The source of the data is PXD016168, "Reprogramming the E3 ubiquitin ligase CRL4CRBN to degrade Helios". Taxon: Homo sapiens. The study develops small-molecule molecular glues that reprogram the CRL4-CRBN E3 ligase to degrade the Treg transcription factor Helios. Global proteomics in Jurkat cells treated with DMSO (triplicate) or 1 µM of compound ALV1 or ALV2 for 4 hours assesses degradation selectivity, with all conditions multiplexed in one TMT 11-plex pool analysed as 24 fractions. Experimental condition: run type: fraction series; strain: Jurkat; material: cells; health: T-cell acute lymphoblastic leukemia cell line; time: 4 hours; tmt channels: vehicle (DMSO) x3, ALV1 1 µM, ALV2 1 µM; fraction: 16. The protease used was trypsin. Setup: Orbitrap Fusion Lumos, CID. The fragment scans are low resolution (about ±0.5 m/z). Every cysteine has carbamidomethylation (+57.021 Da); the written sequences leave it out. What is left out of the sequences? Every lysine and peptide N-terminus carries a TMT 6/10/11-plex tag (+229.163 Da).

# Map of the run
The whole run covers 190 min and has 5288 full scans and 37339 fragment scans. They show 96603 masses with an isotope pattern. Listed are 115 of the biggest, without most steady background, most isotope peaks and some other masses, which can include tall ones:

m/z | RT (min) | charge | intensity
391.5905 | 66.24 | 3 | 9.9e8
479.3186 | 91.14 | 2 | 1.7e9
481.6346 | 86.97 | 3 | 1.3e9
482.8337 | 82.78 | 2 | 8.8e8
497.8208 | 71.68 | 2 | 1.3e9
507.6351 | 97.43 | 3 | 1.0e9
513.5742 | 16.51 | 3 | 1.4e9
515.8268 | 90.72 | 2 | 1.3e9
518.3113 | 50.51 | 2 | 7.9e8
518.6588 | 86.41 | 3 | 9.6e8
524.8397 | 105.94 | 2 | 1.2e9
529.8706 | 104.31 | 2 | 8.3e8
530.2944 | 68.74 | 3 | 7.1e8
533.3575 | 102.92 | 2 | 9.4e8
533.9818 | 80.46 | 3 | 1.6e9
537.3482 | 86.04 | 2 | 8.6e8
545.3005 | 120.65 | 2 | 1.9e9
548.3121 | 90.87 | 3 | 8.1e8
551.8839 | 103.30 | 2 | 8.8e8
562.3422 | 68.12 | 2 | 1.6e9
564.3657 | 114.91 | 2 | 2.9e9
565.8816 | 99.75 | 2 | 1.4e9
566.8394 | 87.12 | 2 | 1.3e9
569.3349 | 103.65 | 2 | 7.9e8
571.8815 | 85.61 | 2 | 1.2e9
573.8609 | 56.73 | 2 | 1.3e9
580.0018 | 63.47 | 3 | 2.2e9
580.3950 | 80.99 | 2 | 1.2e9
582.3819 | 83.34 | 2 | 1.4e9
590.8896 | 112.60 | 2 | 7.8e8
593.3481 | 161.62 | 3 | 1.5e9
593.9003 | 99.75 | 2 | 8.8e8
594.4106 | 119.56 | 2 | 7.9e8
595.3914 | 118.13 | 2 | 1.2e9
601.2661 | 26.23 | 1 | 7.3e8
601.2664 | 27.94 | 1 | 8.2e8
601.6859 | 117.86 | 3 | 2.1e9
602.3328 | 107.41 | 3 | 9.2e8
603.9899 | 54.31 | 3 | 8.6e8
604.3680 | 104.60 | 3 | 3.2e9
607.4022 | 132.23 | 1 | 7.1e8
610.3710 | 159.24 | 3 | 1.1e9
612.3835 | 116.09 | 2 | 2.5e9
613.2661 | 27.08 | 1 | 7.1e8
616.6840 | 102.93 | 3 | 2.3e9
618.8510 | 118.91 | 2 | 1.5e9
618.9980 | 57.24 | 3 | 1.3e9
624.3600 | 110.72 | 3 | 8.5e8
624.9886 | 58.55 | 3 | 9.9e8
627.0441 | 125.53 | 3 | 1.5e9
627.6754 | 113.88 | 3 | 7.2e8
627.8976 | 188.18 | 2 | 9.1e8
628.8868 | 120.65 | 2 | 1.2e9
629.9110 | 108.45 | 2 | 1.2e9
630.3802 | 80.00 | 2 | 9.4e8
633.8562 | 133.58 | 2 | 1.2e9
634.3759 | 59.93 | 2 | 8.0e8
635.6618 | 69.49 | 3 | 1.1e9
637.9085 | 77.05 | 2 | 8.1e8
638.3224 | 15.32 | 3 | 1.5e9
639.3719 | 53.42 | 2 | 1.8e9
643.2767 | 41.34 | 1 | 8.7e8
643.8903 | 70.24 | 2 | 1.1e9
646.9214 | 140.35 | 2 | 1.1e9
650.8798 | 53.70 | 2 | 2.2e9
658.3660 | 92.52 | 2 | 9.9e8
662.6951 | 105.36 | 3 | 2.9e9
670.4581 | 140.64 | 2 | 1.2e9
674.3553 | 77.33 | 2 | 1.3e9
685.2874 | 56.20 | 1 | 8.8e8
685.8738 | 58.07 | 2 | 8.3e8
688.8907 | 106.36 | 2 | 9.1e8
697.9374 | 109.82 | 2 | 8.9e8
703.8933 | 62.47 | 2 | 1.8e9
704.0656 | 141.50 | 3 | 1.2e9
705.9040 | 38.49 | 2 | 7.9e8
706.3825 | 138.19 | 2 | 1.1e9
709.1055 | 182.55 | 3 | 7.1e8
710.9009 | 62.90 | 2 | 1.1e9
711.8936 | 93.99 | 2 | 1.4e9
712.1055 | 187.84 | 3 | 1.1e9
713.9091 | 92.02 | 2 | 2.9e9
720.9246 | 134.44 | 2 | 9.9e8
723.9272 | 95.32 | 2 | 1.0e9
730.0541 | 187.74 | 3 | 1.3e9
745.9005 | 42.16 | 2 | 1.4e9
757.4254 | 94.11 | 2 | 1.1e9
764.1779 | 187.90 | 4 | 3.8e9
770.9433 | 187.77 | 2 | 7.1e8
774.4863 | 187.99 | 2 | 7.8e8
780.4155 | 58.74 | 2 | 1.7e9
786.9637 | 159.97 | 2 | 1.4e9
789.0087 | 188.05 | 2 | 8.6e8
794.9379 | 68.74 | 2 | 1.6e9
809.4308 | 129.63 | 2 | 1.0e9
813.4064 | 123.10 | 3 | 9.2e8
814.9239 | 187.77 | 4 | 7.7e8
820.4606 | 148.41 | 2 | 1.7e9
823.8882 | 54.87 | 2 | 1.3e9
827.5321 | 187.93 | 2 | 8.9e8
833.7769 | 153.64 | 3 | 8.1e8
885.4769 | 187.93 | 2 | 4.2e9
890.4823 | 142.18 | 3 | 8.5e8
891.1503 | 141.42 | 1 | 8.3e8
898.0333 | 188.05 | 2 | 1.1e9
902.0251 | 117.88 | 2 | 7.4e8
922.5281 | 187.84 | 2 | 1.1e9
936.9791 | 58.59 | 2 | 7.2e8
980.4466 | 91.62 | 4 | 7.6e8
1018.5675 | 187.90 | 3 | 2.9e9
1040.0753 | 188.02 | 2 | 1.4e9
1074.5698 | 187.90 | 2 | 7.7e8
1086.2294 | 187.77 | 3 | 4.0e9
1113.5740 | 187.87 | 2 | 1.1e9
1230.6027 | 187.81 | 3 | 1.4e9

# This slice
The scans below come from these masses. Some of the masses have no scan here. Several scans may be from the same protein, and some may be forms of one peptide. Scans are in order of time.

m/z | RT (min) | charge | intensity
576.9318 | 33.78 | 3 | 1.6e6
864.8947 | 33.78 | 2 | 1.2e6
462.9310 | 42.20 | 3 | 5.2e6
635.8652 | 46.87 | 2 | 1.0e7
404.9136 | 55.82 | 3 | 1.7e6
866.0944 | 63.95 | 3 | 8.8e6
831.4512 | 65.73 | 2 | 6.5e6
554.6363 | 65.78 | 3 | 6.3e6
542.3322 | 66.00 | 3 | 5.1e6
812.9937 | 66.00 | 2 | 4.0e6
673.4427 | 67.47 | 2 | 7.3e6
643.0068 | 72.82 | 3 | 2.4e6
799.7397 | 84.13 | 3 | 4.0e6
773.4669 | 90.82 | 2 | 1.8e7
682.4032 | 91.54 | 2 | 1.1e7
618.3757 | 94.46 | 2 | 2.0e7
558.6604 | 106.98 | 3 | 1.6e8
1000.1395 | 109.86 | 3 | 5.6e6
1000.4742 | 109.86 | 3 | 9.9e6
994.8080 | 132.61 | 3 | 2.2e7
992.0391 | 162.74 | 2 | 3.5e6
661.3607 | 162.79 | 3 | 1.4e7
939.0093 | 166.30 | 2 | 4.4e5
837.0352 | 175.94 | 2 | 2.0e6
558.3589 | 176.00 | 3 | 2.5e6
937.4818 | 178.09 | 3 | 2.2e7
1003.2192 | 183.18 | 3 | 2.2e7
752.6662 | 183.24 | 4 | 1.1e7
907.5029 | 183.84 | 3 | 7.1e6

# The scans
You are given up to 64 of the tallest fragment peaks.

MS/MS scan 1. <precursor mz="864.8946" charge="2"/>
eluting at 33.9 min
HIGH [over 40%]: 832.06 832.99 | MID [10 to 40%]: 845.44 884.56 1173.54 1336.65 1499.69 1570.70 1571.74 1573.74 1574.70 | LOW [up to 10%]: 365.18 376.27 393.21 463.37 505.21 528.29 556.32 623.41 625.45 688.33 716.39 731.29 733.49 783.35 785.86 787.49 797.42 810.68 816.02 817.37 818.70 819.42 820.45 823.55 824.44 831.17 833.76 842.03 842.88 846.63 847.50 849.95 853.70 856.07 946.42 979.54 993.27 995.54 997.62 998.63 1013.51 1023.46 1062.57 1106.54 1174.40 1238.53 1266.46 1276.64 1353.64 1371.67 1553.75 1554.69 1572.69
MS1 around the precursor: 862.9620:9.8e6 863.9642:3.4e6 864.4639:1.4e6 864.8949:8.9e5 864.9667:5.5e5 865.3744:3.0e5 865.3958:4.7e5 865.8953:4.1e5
Fragment annotation: 376.27 y1 +K | 463.37 y2 +S | 623.41 y3 +C | 783.35 y4 +C | 884.56 y5 +T | 1013.51 y6 +E | 1173.54 y7 +C | 1336.65 y8 +Y | 393.21 b1 +Y | 556.32 b2 +Y | 716.39 b3 +C | 845.44 b4 +E | 946.42 b5 +T | 1106.54 b6 +C | 1266.46 b7 +C | 1353.64 b8 +S | 995.54 y6-H2O | 365.18 a1 | 528.29 a2 | 817.37 a4 | 1238.53 a7 | 856.07 precursor-H2O++ | 846.63 b4 iso1 | 1174.40 y7 iso1
Suggested sequence: YYCETCCSK (prob. 99%)
Protein: Ubiquitin carboxyl-terminal hydrolase 46 (USP46, P62068)

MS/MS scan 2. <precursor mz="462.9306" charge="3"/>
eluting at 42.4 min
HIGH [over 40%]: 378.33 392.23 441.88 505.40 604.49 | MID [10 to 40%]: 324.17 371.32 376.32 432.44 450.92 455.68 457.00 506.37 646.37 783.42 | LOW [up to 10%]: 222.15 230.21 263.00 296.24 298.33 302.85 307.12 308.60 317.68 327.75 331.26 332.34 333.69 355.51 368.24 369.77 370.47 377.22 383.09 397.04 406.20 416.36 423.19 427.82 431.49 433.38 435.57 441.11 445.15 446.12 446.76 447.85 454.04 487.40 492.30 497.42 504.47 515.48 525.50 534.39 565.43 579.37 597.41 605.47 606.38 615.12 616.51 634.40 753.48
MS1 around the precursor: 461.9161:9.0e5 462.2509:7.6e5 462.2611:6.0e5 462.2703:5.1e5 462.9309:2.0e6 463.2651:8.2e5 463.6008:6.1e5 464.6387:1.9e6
Fragment annotation: 376.32 y1 +K | 505.40 y2 +E | 604.49 y3 +V | 371.32 y4++ +H | 331.26 b1 +T | 646.37 b3 +EW | 783.42 b4 +H | 392.23 b4++ | 441.88 b5++ +V | 457.00 precursor-H2O+++ | 377.22 y1 iso1 | 605.47 y3 iso1
Suggested sequence: TEWHVEK (prob. 99%)
Protein: Probable JmjC domain-containing histone demethylation protein 2C (JMJD1C, Q15652)

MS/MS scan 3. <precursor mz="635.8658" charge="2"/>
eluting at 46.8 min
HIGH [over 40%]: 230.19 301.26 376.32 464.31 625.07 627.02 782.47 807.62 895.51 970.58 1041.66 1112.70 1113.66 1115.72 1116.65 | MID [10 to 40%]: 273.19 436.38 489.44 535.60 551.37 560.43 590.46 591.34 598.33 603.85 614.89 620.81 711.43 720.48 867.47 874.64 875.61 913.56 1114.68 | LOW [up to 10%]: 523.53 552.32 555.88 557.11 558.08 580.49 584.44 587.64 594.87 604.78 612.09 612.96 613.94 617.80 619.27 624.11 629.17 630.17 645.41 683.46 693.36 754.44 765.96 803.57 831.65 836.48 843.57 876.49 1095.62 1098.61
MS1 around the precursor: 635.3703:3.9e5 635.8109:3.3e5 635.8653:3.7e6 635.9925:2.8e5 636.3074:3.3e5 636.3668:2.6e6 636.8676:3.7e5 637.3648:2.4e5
Fragment annotation: 376.32 y1 +K | 489.44 y2 +L | 560.43 y3 +A | 720.48 y4 +C | 807.62 y5 +S | 970.58 y6 +Y | 301.26 b1 +A | 464.31 b2 +Y | 551.37 b3 +S | 711.43 b4 +C | 782.47 b5 +A | 895.51 b6 +L | 693.36 b4-H2O | 273.19 a1 | 436.38 a2 | 754.44 a5 | 867.47 a6 | 627.02 precursor-H2O++ | 552.32 b3 iso1
Suggested sequence: AYSCALK (prob. 99%)
Protein: WD repeat and HMG-box DNA-binding protein 1 (WDHD1, O75717)

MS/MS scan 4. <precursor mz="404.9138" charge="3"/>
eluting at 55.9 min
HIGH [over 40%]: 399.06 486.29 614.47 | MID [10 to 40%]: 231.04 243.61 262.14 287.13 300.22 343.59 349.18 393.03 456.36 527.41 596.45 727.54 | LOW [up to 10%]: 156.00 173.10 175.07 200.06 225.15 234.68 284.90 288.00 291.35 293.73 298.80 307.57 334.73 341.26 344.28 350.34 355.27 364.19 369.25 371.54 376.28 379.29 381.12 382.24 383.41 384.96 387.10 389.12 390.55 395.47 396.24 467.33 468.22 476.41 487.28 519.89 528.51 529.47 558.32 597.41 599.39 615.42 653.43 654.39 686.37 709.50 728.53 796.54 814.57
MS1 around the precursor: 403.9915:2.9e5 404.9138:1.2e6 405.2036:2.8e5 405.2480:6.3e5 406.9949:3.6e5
Fragment annotation: 175.07 y1 +R | 262.14 y2 +S | 200.06 y3++ +H | 486.29 y4 +S | 243.61 y4++ | 599.39 y5 +L | 300.22 y5++ | 686.37 y6 +S | 343.59 y6++ | 379.29 y7++ +A | 456.36 b2 +LL | 527.41 b3 +A | 614.47 b4 +S | 727.54 b5 +L | 814.57 b6 +S | 476.41 b7++ +H | 519.89 b8++ +S | 382.24 y3-NH3 | 596.45 b4-H2O | 709.50 b5-H2O | 487.28 y4 iso1 | 528.51 b3 iso1 | 597.41 b4-H2O iso1 | 615.42 b4 iso1 | 728.53 b5 iso1
Suggested sequence: LLASLSHSR (prob. 99%)
Protein: Protein Jade-3 (JADE3, Q92613)

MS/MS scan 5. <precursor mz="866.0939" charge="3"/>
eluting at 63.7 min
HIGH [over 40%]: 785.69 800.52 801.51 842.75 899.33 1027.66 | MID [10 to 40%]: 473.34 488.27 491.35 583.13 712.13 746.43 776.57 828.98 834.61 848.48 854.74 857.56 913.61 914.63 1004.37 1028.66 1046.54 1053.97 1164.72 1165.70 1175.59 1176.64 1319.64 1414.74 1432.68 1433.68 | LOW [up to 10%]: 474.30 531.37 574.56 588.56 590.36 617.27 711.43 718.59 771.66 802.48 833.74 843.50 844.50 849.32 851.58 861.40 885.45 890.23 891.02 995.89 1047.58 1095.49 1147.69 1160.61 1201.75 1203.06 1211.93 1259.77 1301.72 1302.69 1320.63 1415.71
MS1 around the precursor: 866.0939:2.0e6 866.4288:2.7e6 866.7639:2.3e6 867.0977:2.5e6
Fragment annotation: 491.35 y4 | 590.36 y5 +V | 800.52 y7 +PL | 913.61 y8 +L | 1027.66 y9 +N | 1164.72 y10 +H | 583.13 y10++ | 711.43 y13++ +GSI | 488.27 b2 +EE | 617.27 b3 +E | 746.43 b4 +E | 861.40 b5 +D | 1046.54 b7 +GQ | 1175.59 b8 +E | 1319.64 b10 +GS | 1432.68 b11 +I | 785.69 b12++ +H | 842.75 b13++ +N | 899.33 b14++ +L | 1004.37 b16++ +PL | 1053.97 b17++ +V | 1211.93 b20++ +TSQ | 473.34 y4-H2O | 1259.77 y11-H2O | 801.51 y7 iso1 | 914.63 y8 iso1 | 1028.66 y9 iso1 | 1047.58 b7 iso1 | 1176.64 b8 iso1 | 1320.63 b10 iso1
Suggested sequence: EEEEDGQEGSIHNLPLVTSQR (prob. 99%)
Protein: WD repeat and HMG-box DNA-binding protein 1 (WDHD1, O75717)

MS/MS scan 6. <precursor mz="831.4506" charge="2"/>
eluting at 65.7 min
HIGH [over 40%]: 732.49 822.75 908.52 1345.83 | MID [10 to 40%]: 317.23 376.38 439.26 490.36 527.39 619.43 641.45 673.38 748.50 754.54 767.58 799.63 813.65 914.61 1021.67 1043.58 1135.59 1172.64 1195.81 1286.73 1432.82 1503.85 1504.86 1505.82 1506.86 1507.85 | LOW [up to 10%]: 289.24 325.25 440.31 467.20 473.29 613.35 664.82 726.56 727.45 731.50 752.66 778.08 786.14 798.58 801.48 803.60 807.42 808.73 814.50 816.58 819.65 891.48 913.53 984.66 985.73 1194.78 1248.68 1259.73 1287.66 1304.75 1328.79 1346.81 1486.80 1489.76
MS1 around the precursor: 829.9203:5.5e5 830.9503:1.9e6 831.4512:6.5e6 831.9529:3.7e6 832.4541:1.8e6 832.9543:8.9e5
Fragment annotation: 376.38 y1 +K | 490.36 y2 +N | 619.43 y3 +E | 748.50 y4 +E | 908.52 y5 +C | 1021.67 y6 +I | 1135.59 y7 +N | 1248.68 y8 +L | 1345.83 y9 +P | 673.38 y9++ | 317.23 b1 +S | 527.39 b3 +PL | 641.45 b4 +N | 754.54 b5 +I | 914.61 b6 +C | 1043.58 b7 +E | 1172.64 b8 +E | 1286.73 b9 +N | 473.29 y2-NH3 | 731.50 y4-NH3 | 891.48 y5-NH3 | 1328.79 y9-NH3 | 289.24 a1 | 613.35 a4 | 726.56 a5 | 822.75 precursor-H2O++ | 1287.66 b9 iso1 | 1346.81 y9 iso1
Suggested sequence: SPLNICEENK (prob. 99%)
Protein: Krev interaction trapped protein 1 (KRIT1, O00522)

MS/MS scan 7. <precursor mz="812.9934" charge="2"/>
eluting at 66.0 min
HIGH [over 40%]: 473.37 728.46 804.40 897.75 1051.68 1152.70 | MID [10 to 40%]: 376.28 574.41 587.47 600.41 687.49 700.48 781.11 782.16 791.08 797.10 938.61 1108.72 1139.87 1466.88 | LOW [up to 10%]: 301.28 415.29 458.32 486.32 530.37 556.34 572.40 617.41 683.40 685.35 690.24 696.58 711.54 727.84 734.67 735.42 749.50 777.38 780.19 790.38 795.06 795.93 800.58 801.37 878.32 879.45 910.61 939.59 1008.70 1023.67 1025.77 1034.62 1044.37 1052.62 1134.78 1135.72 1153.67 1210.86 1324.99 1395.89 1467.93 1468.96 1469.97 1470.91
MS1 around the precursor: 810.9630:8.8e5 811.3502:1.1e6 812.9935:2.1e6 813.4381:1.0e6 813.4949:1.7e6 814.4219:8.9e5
Fragment annotation: 376.28 y1 +K | 473.37 y2 +P | 574.41 y3 +T | 687.49 y4 +L | 800.58 y5 +L | 897.75 y6 +P | 1025.77 y7 +Q | 1139.87 y8 +N | 1210.86 y9 +A | 301.28 b1 +A | 415.29 b2 +N | 486.32 b3 +A | 600.41 b4 +N | 728.46 b5 +Q | 938.61 b7 +PL | 1051.68 b8 +L | 1152.70 b9 +T | 556.34 y3-H2O | 1008.70 y7-NH3 | 711.54 b5-NH3 | 1034.62 b8-NH3 | 1134.78 b9-H2O | 458.32 a3 | 572.40 a4 | 700.48 a5 | 910.61 a7 | 1023.67 a8 | 804.40 precursor-H2O++ | 939.59 b7 iso1 | 1052.62 b8 iso1 | 1153.67 b9 iso1
Suggested sequence: ANANQPLLTPK (prob. 99%)
Protein: E3 ubiquitin-protein ligase Jade-2 (JADE2, Q9NQC1)

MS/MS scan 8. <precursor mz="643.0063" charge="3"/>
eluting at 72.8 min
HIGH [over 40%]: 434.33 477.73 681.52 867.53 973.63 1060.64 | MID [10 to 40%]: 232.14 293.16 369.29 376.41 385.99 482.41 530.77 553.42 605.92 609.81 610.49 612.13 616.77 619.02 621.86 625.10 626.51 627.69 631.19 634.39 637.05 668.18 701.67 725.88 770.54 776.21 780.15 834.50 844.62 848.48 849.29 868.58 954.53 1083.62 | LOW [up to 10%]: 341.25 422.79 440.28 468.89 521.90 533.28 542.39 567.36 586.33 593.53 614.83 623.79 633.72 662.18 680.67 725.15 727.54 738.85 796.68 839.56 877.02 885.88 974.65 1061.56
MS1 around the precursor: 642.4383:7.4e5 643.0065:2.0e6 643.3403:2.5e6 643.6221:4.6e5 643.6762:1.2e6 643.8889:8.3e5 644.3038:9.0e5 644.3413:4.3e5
Fragment annotation: 232.14 y2 +GR | 369.29 y3 +H | 482.41 y4 +L | 770.54 y6 +CQ | 385.99 y6++ | 867.53 y7 +P | 434.33 y7++ | 954.53 y8 +S | 477.73 y8++ | 1083.62 y9 +E | 542.39 y9++ | 623.79 y10++ +Y | 553.42 b3 +PLI | 681.52 b5 +GA | 844.62 b6 +Y | 422.79 b6++ | 973.63 b7 +E | 1060.64 b8 +S | 530.77 b8++ | 780.15 b12++ | 848.48 b13++ +H | 877.02 b14++ +G | 468.89 y8-H2O++ | 533.28 y9-H2O++ | 614.83 y10-H2O++ | 521.90 b8-H2O++ | 839.56 b13-H2O++ | 440.28 b2 or y11+++ | 610.49 b4 or y5 | 637.05 precursor-H2O+++ | 868.58 y7 iso1 | 974.65 b7 iso1 | 1061.56 b8 iso1
Suggested sequence: PLIGAYESPCQLHGR (prob. 99%)
Protein: WD repeat-containing protein 81 (WDR81, Q562E7)

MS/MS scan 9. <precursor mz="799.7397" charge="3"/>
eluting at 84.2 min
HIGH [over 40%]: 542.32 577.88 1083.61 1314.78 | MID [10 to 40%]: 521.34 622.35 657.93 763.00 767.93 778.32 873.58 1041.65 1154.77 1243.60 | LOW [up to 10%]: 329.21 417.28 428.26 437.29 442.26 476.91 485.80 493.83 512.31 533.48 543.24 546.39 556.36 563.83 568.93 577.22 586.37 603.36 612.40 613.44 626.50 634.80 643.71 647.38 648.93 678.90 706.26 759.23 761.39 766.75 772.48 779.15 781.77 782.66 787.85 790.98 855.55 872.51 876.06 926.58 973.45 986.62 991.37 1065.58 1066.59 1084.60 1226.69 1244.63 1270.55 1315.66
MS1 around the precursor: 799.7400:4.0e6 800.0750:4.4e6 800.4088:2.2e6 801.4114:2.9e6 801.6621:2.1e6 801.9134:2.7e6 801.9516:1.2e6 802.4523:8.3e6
Fragment annotation: 417.28 y3 +NQR | 546.39 y4 +E | 647.38 y5 +T | 761.39 y6 +N | 986.62 y8 +PQ | 493.83 y8++ | 1083.61 y9 +P | 542.32 y9++ | 1243.60 y10 +C | 622.35 y10++ | 678.90 y11++ +I | 763.00 y13++ +PA | 556.36 b3 +NVL | 772.48 b5 +SE | 873.58 b6 +T | 1041.65 b8 +PA | 521.34 b8++ | 1154.77 b9 +I | 577.88 b9++ | 1314.78 b10 +C | 657.93 b10++ | 876.06 b14++ | 926.58 b15++ +T | 872.51 y7-NH3 | 1065.58 y9-H2O | 533.48 y9-H2O++ | 626.50 b4-NH3 | 855.55 b6-H2O | 568.93 b9-H2O++ | 648.93 b10-H2O++ | 1084.60 y9 iso1 | 1244.63 y10 iso1 | 1315.66 b10 iso1
Suggested sequence: NVLSETPAICPPQNTENQR (prob. 99%)
Protein: WD repeat and HMG-box DNA-binding protein 1 (WDHD1, O75717)

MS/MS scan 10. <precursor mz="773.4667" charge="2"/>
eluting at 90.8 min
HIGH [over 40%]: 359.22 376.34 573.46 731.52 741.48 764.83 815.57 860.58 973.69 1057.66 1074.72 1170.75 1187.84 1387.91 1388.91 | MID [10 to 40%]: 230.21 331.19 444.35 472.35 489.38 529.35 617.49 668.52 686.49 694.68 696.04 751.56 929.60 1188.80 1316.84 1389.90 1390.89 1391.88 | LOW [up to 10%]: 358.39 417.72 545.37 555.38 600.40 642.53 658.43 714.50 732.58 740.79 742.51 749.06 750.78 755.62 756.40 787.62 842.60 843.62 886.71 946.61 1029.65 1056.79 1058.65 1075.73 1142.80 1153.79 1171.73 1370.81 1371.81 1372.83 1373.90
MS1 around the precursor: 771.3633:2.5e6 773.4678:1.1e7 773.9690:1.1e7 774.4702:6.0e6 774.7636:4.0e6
Fragment annotation: 376.34 y1 +K | 489.38 y2 +I | 617.49 y3 +Q | 731.52 y4 +N | 860.58 y5 +E | 973.69 y6 +L | 1074.72 y7 +T | 1187.84 y8 +L | 359.22 b1 +E | 472.35 b2 +L | 573.46 b3 +T | 686.49 b4 +L | 815.57 b5 +E | 929.60 b6 +N | 1057.66 b7 +Q | 1170.75 b8 +I | 358.39 y1-H2O | 600.40 y3-NH3 | 714.50 y4-NH3 | 842.60 y5-H2O | 1056.79 y7-H2O | 555.38 b3-H2O | 668.52 b4-H2O | 1153.79 b8-NH3 | 331.19 a1 | 444.35 a2 | 545.37 a3 | 658.43 a4 | 787.62 a5 | 1029.65 a7 | 1142.80 a8 | 764.83 precursor-H2O++ | 732.58 y4 iso1 | 1058.65 b7 iso1 | 1075.73 y7 iso1 | 1171.73 b8 iso1 | 1188.80 y8 iso1
Suggested sequence: ELTLENQIK (prob. 99%)
Protein: Probable JmjC domain-containing histone demethylation protein 2C (JMJD1C, Q15652)

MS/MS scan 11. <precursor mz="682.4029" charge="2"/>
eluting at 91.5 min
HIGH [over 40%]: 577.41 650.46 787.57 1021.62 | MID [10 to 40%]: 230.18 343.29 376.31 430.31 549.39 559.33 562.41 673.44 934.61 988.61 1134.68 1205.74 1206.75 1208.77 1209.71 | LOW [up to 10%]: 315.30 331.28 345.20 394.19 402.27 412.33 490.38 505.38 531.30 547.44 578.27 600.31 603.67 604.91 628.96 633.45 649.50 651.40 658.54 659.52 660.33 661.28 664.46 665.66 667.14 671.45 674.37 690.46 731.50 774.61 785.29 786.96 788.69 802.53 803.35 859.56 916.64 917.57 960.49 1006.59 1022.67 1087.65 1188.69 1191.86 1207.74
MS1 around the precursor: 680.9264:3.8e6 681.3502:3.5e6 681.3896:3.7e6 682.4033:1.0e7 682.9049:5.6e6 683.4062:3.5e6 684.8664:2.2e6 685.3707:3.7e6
Fragment annotation: 376.31 y1 +K | 505.38 y2 +E | 562.41 y3 +G | 633.45 y4 +A | 690.46 y5 +G | 787.57 y6 +P | 394.19 y6++ | 934.61 y7 +F | 1021.62 y8 +S | 343.29 b1 +L | 430.31 b2 +S | 577.41 b3 +F | 731.50 b5 +PG | 802.53 b6 +A | 859.56 b7 +G | 988.61 b8 +E | 916.64 y7-H2O | 412.33 b2-H2O | 559.33 b3-H2O | 315.30 a1 | 402.27 a2 | 549.39 a3 | 774.61 a6 | 578.27 b3 iso1 | 788.69 y6 iso1 | 803.35 b6 iso1 | 1022.67 y8 iso1
Suggested sequence: LSFPGAGEK (prob. 99%)
Protein: Ras-related protein Rab-44 (RAB44, Q7Z6P3)

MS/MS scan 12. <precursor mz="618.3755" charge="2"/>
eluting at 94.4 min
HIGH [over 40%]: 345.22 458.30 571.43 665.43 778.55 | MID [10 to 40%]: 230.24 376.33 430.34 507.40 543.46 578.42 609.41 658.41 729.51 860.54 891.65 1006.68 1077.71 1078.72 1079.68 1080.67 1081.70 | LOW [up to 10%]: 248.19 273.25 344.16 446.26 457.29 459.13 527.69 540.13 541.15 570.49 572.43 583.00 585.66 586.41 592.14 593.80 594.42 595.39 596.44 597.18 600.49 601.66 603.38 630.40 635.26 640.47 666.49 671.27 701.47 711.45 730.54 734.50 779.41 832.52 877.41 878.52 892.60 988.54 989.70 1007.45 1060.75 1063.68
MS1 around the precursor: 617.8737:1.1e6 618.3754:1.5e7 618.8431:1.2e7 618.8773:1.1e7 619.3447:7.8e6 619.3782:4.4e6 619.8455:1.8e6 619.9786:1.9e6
Fragment annotation: 376.33 y1 +K | 507.40 y2 +M | 578.42 y3 +A | 665.43 y4 +S | 778.55 y5 +I | 891.65 y6 +L | 345.22 b1 +D | 458.30 b2 +L | 571.43 b3 +I | 658.41 b4 +S | 729.51 b5 +A | 860.54 b6 +M | 640.47 b4-H2O | 711.45 b5-H2O | 430.34 a2 | 543.46 a3 | 701.47 a5 | 832.52 a6 | 609.41 precursor-H2O++ | 459.13 b2 iso1 | 572.43 b3 iso1 | 666.49 y4 iso1 | 730.54 b5 iso1 | 779.41 y5 iso1 | 892.60 y6 iso1
Suggested sequence: DLISAMK (prob. 99%)
Protein: Protein Jade-3 (JADE3, Q92613)

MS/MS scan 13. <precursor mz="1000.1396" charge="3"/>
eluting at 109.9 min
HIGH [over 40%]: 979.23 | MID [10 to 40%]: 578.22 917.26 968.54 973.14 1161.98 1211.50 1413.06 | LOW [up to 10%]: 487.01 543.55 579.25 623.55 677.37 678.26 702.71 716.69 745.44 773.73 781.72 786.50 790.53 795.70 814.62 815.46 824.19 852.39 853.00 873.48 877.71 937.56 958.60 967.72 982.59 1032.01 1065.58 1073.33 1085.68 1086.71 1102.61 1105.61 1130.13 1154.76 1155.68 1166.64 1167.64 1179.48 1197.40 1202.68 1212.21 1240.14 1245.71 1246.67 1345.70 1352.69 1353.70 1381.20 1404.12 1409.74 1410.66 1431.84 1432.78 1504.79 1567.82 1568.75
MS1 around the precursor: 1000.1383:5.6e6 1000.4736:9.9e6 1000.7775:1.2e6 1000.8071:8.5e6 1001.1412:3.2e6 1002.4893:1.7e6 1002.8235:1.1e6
Fragment annotation: 578.22 y5 | 677.37 y6 +V | 790.53 y7 +L | 937.56 y8 +M(ox) | 1065.58 y9 +Q | 1166.64 y10 +T | 1352.69 y12 +GE | 1409.74 y13 +G | 1567.82 y15 +GT | 877.71 y16++ +W | 814.62 b5 | 1085.68 b8 +SAL | 1245.71 b9 +C | 623.55 b9++ | 1431.84 b10 +W | 795.70 b12++ +GT | 824.19 b13++ +G | 917.26 b15++ +GE | 967.72 b16++ +T | 1161.98 b19++ +QM(ox)L | 1211.50 b20++ +V | 1413.06 b24++ | 579.25 y5 iso1 | 678.26 y6 iso1 | 815.46 b5 iso1 | 1086.71 b8 iso1 | 1167.64 y10 iso1 | 1246.67 b9 iso1 | 1353.70 y12 iso1 | 1410.66 y13 iso1 | 1432.78 b10 iso1 | 1568.75 y15 iso1
Suggested sequence: REEAVSALCWGTGGETQM(ox)LVGCADR (prob. 99%)
Protein: WD repeat-containing protein 74 (WDR74, Q6RFH5)

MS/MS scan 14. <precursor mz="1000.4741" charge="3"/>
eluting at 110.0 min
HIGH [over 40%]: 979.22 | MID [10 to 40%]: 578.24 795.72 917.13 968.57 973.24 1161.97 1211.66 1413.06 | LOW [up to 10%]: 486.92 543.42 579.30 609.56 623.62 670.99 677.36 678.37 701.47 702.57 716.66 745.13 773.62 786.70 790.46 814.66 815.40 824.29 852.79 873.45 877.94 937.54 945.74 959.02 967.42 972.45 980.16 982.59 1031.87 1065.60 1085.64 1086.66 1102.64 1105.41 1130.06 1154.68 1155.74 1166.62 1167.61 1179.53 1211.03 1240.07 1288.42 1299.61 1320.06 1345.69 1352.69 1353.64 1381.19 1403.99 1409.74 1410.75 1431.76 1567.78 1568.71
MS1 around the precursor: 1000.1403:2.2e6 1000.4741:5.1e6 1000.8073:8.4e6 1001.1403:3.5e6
Fragment annotation: 578.24 y5 | 677.36 y6 +V | 790.46 y7 +L | 937.54 y8 +M(ox) | 1065.60 y9 +Q | 1166.62 y10 +T | 1352.69 y12 +GE | 1409.74 y13 +G | 1567.78 y15 +GT | 814.66 b5 | 486.92 b7++ +SA | 1085.64 b8 +L | 543.42 b8++ | 623.62 b9++ +C | 1431.76 b10 +W | 716.66 b10++ | 795.72 b12++ +GT | 917.13 b15++ +GGE | 967.42 b16++ +T | 1031.87 b17++ +Q | 1105.41 b18++ +M(ox) | 1161.97 b19++ +L | 1413.06 b24++ | 579.30 y5 iso1 | 678.37 y6 iso1 | 1086.66 b8 iso1 | 1167.61 y10 iso1 | 1353.64 y12 iso1 | 1410.75 y13 iso1 | 1568.71 y15 iso1
Suggested sequence: REEAVSALCWGTGGETQM(ox)LVGCADR via the M+1 peak (prob. 90%); else REEAVSALCWGTGGETQ(deam)M(ox)LVGCADR (prob. 5%)
Protein: WD repeat-containing protein 74 (WDR74, Q6RFH5)

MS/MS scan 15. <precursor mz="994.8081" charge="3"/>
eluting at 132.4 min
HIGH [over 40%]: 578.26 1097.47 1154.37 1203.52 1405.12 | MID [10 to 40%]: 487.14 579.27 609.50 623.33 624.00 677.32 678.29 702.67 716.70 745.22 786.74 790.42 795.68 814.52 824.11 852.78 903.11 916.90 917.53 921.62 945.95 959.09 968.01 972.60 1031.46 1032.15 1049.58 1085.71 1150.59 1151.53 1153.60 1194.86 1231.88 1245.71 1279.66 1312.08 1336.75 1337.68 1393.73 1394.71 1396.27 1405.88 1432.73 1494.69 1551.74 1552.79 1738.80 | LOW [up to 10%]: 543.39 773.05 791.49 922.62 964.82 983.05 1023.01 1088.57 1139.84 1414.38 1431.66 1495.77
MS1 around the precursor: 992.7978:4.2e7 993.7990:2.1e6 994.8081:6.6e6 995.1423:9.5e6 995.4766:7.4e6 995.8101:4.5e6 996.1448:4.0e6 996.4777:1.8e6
Relative to scan 13, the neutral mass is about 15.99 Da lighter. Recurring here: that scan's b9++, b10, b12++, b13++, b15++, y5, y6 and y7. Moved by the same mass, divided by the ion's charge: that scan's b19++ to 1153.60, b20++ to 1203.52, b24++ to 1405.12, y8 to 921.62, y9 to 1049.58.
Fragment annotation: 578.26 y5 | 677.32 y6 +V | 790.42 y7 +L | 921.62 y8 +M | 1049.58 y9 +Q | 1150.59 y10 +T | 1279.66 y11 +E | 1336.75 y12 +G | 1393.73 y13 +G | 1494.69 y14 +T | 1551.74 y15 +G | 814.52 b5 | 972.60 b7 +SA | 1085.71 b8 +L | 543.39 b8++ | 1245.71 b9 +C | 623.33 b9++ | 1431.66 b10 +W | 716.70 b10++ | 745.22 b11++ +G | 795.68 b12++ +T | 824.11 b13++ +G | 852.78 b14++ +G | 916.90 b15++ +E | 1097.47 b18++ +TQM | 1153.60 b19++ +L | 1203.52 b20++ +V | 1231.88 b21++ +G | 1405.12 b24++ +CAD | 1031.46 b17++ or y9-H2O | 579.27 y5 iso1 | 678.29 y6 iso1 | 791.49 y7 iso1 | 922.62 y8 iso1 | 1151.53 y10 iso1 | 1394.71 y13 iso1 | 1495.77 y14 iso1 | 1552.79 y15 iso1
Suggested sequence: REEAVSALCWGTGGETQMLVGCADR (prob. 99%)
Protein: WD repeat-containing protein 74 (WDR74, Q6RFH5)

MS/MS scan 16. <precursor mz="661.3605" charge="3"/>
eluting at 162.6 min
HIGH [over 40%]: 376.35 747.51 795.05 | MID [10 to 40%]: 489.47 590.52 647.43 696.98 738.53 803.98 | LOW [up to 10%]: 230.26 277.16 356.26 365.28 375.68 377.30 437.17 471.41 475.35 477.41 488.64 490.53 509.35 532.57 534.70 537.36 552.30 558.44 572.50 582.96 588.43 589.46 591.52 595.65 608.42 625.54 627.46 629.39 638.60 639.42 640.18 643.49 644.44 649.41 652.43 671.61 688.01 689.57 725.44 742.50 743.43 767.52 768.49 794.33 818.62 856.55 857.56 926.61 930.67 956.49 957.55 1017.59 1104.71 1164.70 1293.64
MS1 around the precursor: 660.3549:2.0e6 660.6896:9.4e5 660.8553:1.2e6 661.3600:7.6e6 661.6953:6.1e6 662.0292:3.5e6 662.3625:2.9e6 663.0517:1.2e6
Fragment annotation: 376.35 y1 +K | 489.47 y2 +L | 590.52 y3 +T | 689.57 y4 +V | 818.62 y5 +E | 629.39 b5 | 742.50 b6 +L | 857.56 b7 +D | 1017.59 b8 +C | 1164.70 b9 +F | 582.96 b9++ | 1293.64 b10 +E | 647.43 b10++ | 696.98 b11++ +V | 747.51 b12++ +T | 803.98 b13++ +L | 471.41 y2-H2O | 572.50 y3-H2O | 671.61 y4-H2O | 638.60 b10-H2O++ | 738.53 b12-H2O++ | 795.05 b13-H2O++ | 377.30 y1 iso1 | 490.53 y2 iso1 | 591.52 y3 iso1 | 743.43 b6 iso1
Suggested sequence: AEGAALDCFEVTLK (prob. 99%)
Protein: Spindlin interactor and repressor of chromatin-binding protein (SPINDOC, Q9BUA3)

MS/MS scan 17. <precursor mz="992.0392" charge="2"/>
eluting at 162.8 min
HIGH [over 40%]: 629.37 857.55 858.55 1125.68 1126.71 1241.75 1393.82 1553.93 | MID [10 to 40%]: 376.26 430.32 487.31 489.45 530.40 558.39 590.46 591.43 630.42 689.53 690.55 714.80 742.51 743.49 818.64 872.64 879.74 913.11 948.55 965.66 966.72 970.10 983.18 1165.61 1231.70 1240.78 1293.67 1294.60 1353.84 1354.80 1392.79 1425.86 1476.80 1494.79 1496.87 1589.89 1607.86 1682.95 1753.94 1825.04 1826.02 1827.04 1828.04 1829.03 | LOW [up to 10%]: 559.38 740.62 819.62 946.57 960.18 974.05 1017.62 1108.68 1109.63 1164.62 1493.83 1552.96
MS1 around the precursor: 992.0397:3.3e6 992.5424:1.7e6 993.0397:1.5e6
Fragment annotation: 376.26 y1 +K | 489.45 y2 +L | 590.46 y3 +T | 689.53 y4 +V | 818.64 y5 +E | 965.66 y6 +F | 1125.68 y7 +C | 1240.78 y8 +D | 1353.84 y9 +L | 1552.96 y12 +GAA | 430.32 b2 +AE | 487.31 b3 +G | 558.39 b4 +A | 629.37 b5 +A | 742.51 b6 +L | 857.55 b7 +D | 1017.62 b8 +C | 1164.62 b9 +F | 1293.67 b10 +E | 1392.79 b11 +V | 1493.83 b12 +T | 948.55 y6-NH3 | 1108.68 y7-NH3 | 530.40 a4 | 559.38 b4 iso1 | 591.43 y3 iso1 | 630.42 b5 iso1
Suggested sequence: AEGAALDCFEVTLK via the M+1 peak (prob. 99%)
Protein: Spindlin interactor and repressor of chromatin-binding protein (SPINDOC, Q9BUA3)

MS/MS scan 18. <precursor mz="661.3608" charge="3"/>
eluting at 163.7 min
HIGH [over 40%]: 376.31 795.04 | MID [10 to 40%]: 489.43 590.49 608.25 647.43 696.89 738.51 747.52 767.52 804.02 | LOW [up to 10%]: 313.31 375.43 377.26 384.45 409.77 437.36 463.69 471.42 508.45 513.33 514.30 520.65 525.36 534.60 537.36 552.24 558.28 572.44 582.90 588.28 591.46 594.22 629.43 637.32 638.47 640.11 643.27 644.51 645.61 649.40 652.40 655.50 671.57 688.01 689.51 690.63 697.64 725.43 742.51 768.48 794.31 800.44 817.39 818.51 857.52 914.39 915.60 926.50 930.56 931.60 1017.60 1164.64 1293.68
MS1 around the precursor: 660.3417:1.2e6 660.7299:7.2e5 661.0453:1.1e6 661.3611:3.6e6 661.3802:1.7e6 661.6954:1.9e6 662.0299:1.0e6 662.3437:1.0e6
Same precursor as scan 16. Recurring here: scan 16's b11++, b12++, b13++, y1, y2, y3, y4 and y5.
Fragment annotation: 376.31 y1 +K | 489.43 y2 +L | 590.49 y3 +T | 689.51 y4 +V | 818.51 y5 +E | 558.28 b4 | 629.43 b5 +A | 742.51 b6 +L | 857.52 b7 +D | 1017.60 b8 +C | 1164.64 b9 +F | 582.90 b9++ | 1293.68 b10 +E | 647.43 b10++ | 696.89 b11++ +V | 747.52 b12++ +T | 804.02 b13++ +L | 572.44 y3-H2O | 671.57 y4-H2O | 738.51 b12-H2O++ | 795.04 b13-H2O++ | 377.26 y1 iso1 | 591.46 y3 iso1 | 690.63 y4 iso1
Suggested sequence: AEGAALDCFEVTLK (prob. 99%)
Protein: Spindlin interactor and repressor of chromatin-binding protein (SPINDOC, Q9BUA3)

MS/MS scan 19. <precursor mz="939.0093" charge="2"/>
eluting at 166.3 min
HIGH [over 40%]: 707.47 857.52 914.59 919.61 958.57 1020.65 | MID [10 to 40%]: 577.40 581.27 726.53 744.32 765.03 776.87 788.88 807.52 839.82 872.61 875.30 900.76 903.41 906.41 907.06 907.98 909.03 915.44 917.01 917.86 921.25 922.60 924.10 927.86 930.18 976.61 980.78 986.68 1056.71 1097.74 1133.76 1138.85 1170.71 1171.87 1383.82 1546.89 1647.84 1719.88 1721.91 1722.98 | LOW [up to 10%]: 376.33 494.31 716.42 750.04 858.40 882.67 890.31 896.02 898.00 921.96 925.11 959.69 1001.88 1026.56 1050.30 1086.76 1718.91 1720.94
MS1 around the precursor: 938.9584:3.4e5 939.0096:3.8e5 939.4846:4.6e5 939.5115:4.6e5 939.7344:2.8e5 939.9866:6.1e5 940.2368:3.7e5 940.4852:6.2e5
Fragment annotation: no ion series assigned
Suggested sequence: no reliable match

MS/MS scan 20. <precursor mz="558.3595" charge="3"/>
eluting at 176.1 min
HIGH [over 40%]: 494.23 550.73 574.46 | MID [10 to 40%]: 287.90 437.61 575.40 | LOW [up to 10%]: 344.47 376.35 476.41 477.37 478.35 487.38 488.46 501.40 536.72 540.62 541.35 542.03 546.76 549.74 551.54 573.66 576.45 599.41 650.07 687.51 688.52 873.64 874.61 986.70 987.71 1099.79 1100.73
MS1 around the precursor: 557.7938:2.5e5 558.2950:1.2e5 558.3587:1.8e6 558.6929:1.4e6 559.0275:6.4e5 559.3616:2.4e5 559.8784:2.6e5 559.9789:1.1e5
Fragment annotation: 376.35 y1 +K | 477.37 y2 +T | 574.46 y3 +P | 287.90 y3++ | 687.51 y4 +L | 344.47 y4++ | 501.40 b3 +GTL | 873.64 b7 | 437.61 b7++ | 986.70 b8 +L | 494.23 b8++ | 1099.79 b9 +L | 550.73 b9++
Suggested sequence: GTLTSLALLPTK (prob. 99%)
Protein: WD repeat-containing protein 81 (WDR81, Q562E7)

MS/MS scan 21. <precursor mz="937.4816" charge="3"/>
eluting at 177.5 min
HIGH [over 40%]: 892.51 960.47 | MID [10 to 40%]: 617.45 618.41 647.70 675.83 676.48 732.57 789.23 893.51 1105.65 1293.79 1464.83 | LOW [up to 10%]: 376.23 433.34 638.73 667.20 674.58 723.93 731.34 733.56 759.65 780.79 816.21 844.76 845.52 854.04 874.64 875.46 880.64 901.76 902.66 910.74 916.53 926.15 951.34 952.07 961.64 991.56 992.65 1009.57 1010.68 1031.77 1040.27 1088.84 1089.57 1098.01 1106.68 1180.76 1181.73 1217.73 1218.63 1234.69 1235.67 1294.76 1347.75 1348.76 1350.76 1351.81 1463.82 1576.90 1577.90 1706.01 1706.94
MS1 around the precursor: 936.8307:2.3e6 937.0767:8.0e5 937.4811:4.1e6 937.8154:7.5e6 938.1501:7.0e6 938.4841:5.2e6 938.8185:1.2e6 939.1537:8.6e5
Fragment annotation: 376.23 y1 +K | 433.34 y2 +G | 617.45 y4 +PS | 892.51 y6 +CD | 1105.65 y8 +NV | 1234.69 y9 +E | 1347.75 y10 +L | 674.58 y10++ | 759.65 y12++ +GL | 816.21 y13++ +L | 880.64 b6 | 1009.57 b7 +E | 1293.79 b10 +GNL | 647.70 b10++ | 1350.76 b11 +G | 675.83 b11++ | 1463.82 b12 +L | 1576.90 b13 +L | 789.23 b13++ | 1706.01 b14 +E | 910.74 b15++ +N | 960.47 b16++ +V | 1040.27 b17++ +C | 875.46 y6-NH3 | 1217.73 y9-NH3 | 676.48 b4-H2O | 732.57 y5 or b12++ | 618.41 y4 iso1 | 893.51 y6 iso1 | 1010.68 b7 iso1 | 1106.68 y8 iso1 | 1218.63 y9-NH3 iso1 | 1235.67 y9 iso1 | 1294.76 b10 iso1 | 1348.76 y10 iso1 | 1351.81 b11 iso1 | 1577.90 b13 iso1
Suggested sequence: ISYTDAEGNLGLLENVCDPSGK (prob. 99%)
Protein: WD repeat and HMG-box DNA-binding protein 1 (WDHD1, O75717)

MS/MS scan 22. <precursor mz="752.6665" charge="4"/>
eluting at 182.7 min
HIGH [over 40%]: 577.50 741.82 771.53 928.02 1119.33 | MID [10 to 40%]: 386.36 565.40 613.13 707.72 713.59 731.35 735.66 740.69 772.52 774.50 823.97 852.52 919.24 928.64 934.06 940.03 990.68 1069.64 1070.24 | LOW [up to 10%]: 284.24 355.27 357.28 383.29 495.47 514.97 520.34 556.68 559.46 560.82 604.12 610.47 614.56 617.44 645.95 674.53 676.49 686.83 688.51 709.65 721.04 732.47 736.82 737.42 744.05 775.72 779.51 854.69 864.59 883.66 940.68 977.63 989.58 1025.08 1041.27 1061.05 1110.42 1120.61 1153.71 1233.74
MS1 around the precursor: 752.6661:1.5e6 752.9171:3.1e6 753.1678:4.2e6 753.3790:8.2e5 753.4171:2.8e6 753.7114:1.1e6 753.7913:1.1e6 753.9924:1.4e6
Fragment annotation: 559.46 y5 | 674.53 y6 +D | 771.53 y7 +P | 386.36 y7++ | 1153.71 y11 | 577.50 y11++ | 883.66 y16++ | 940.03 y17++ +I | 990.68 y18++ +T | 614.56 b4 | 713.59 b5 +V | 357.28 b5++ | 565.40 b9++ | 735.66 b12++ +IQV | 854.69 b14++ +HT | 928.02 b15++ +F | 1041.27 b17++ +PE | 1069.64 b18++ +G | 1119.33 b19++ +V | 852.52 y8-H2O | 919.24 b15-H2O++ | 1110.42 b19-H2O++ | 772.52 y7 iso1
Suggested sequence: LVTAVSNNTIQVHTFPEGVPDGILTR (prob. 99%)
Protein: WD repeat and HMG-box DNA-binding protein 1 (WDHD1, O75717)

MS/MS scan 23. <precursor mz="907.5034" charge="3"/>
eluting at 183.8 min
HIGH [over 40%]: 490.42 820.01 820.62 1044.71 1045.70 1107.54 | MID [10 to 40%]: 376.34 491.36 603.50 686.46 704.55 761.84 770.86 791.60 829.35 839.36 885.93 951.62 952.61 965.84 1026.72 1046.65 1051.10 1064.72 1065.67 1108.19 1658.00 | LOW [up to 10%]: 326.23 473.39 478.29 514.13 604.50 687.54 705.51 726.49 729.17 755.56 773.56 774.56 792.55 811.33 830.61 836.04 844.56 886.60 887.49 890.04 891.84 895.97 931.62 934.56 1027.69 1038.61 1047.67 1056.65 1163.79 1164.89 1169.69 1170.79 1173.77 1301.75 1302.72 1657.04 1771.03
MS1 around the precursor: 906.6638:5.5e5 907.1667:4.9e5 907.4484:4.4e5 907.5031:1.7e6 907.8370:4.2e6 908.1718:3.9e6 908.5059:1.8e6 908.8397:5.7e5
Fragment annotation: 376.34 y1 +K | 490.42 y2 +N | 603.50 y3 +I | 704.55 y4 +T | 791.60 y5 +S | 951.62 y6 +C | 1064.72 y7 +I | 1163.79 y8 +V | 839.36 y13++ | 895.97 y14++ +L | 686.46 b4 | 844.56 b6 +SA | 931.62 b7 +S | 1044.71 b8 +L | 729.17 b12++ | 1657.04 b14 +TV | 829.35 b14++ | 885.93 b15++ +I | 473.39 y2-NH3 | 774.56 y5-NH3 | 934.56 y6-NH3 | 886.60 y14-H2O++ | 755.56 b5-H2O | 1026.72 b8-H2O | 820.01 b14-H2O++ | 1107.54 b19-H2O++ | 965.84 b16++ or y16-H2O++ | 491.36 y2 iso1 | 604.50 y3 iso1 | 705.51 y4 iso1 | 792.55 y5 iso1 | 952.61 y6 iso1 | 1045.70 b8 iso1 | 1065.67 y7 iso1
Suggested sequence: NQTLSASLPLDSTVICSTINK (prob. 99%)
Protein: Probable JmjC domain-containing histone demethylation protein 2C (JMJD1C, Q15652)

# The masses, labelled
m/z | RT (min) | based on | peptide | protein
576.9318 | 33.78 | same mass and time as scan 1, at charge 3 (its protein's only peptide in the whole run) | YYCETCCSK | USP46 (rests on one peptide)
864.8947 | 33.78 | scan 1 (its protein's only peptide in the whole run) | YYCETCCSK | USP46 (rests on one peptide)
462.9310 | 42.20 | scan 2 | TEWHVEK | JMJD1C
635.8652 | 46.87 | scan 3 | AYSCALK | WDHD1
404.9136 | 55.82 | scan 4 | LLASLSHSR | JADE3
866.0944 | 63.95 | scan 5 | EEEEDGQEGSIHNLPLVTSQR | WDHD1
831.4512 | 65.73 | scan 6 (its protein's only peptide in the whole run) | SPLNICEENK | KRIT1 (rests on one peptide)
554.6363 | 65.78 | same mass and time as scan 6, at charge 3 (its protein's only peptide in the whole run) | SPLNICEENK | KRIT1 (rests on one peptide)
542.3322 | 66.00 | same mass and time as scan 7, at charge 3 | ANANQPLLTPK | JADE2
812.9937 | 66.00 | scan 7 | ANANQPLLTPK | JADE2
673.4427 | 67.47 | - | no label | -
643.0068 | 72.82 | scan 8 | PLIGAYESPCQLHGR | WDR81
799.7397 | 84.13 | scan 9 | NVLSETPAICPPQNTENQR | WDHD1
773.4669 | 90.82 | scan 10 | ELTLENQIK | JMJD1C
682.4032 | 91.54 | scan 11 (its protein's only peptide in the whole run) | LSFPGAGEK | RAB44 (rests on one peptide)
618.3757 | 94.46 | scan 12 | DLISAMK | JADE3
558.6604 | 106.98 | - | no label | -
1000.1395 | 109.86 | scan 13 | REEAVSALCWGTGGETQM(ox)LVGCADR | WDR74
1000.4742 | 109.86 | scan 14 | REEAVSALCWGTGGETQM(ox)LVGCADR via the M+1 peak | WDR74
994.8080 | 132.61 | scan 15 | REEAVSALCWGTGGETQMLVGCADR | WDR74
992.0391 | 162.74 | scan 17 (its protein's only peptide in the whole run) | AEGAALDCFEVTLK via the M+1 peak | SPINDOC (rests on one peptide)
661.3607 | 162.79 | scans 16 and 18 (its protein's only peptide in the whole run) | AEGAALDCFEVTLK | SPINDOC (rests on one peptide)
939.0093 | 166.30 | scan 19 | no label | -
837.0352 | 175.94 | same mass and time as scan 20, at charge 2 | GTLTSLALLPTK | WDR81
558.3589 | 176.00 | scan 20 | GTLTSLALLPTK | WDR81
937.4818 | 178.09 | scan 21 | ISYTDAEGNLGLLENVCDPSGK | WDHD1
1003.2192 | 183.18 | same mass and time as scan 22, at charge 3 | LVTAVSNNTIQVHTFPEGVPDGILTR | WDHD1
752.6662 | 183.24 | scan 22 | LVTAVSNNTIQVHTFPEGVPDGILTR | WDHD1
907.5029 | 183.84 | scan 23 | NQTLSASLPLDSTVICSTINK | JMJD1C

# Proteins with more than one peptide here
- Scans 2, 10 and 23: 3 peptides of Probable JmjC domain-containing histone demethylation protein 2C (JMJD1C, Q15652). These scans cover residues 1287-1293, 1509-1529 and 2029-2037 of its 2540 residues.
- Scans 3, 5, 9, 21 and 22: 5 peptides of WD repeat and HMG-box DNA-binding protein 1 (WDHD1, O75717). These scans cover residues 57-63, 67-92, 288-309, 398-418 and 999-1017 of its 1129 residues.
- Scans 4 and 12: 2 peptides of Protein Jade-3 (JADE3, Q92613). These scans cover residues 47-53 and 605-613 of its 823 residues.
- Scans 8 and 20: 2 peptides of WD repeat-containing protein 81 (WDR81, Q562E7). These scans cover residues 965-979 and 1914-1925 of its 1941 residues.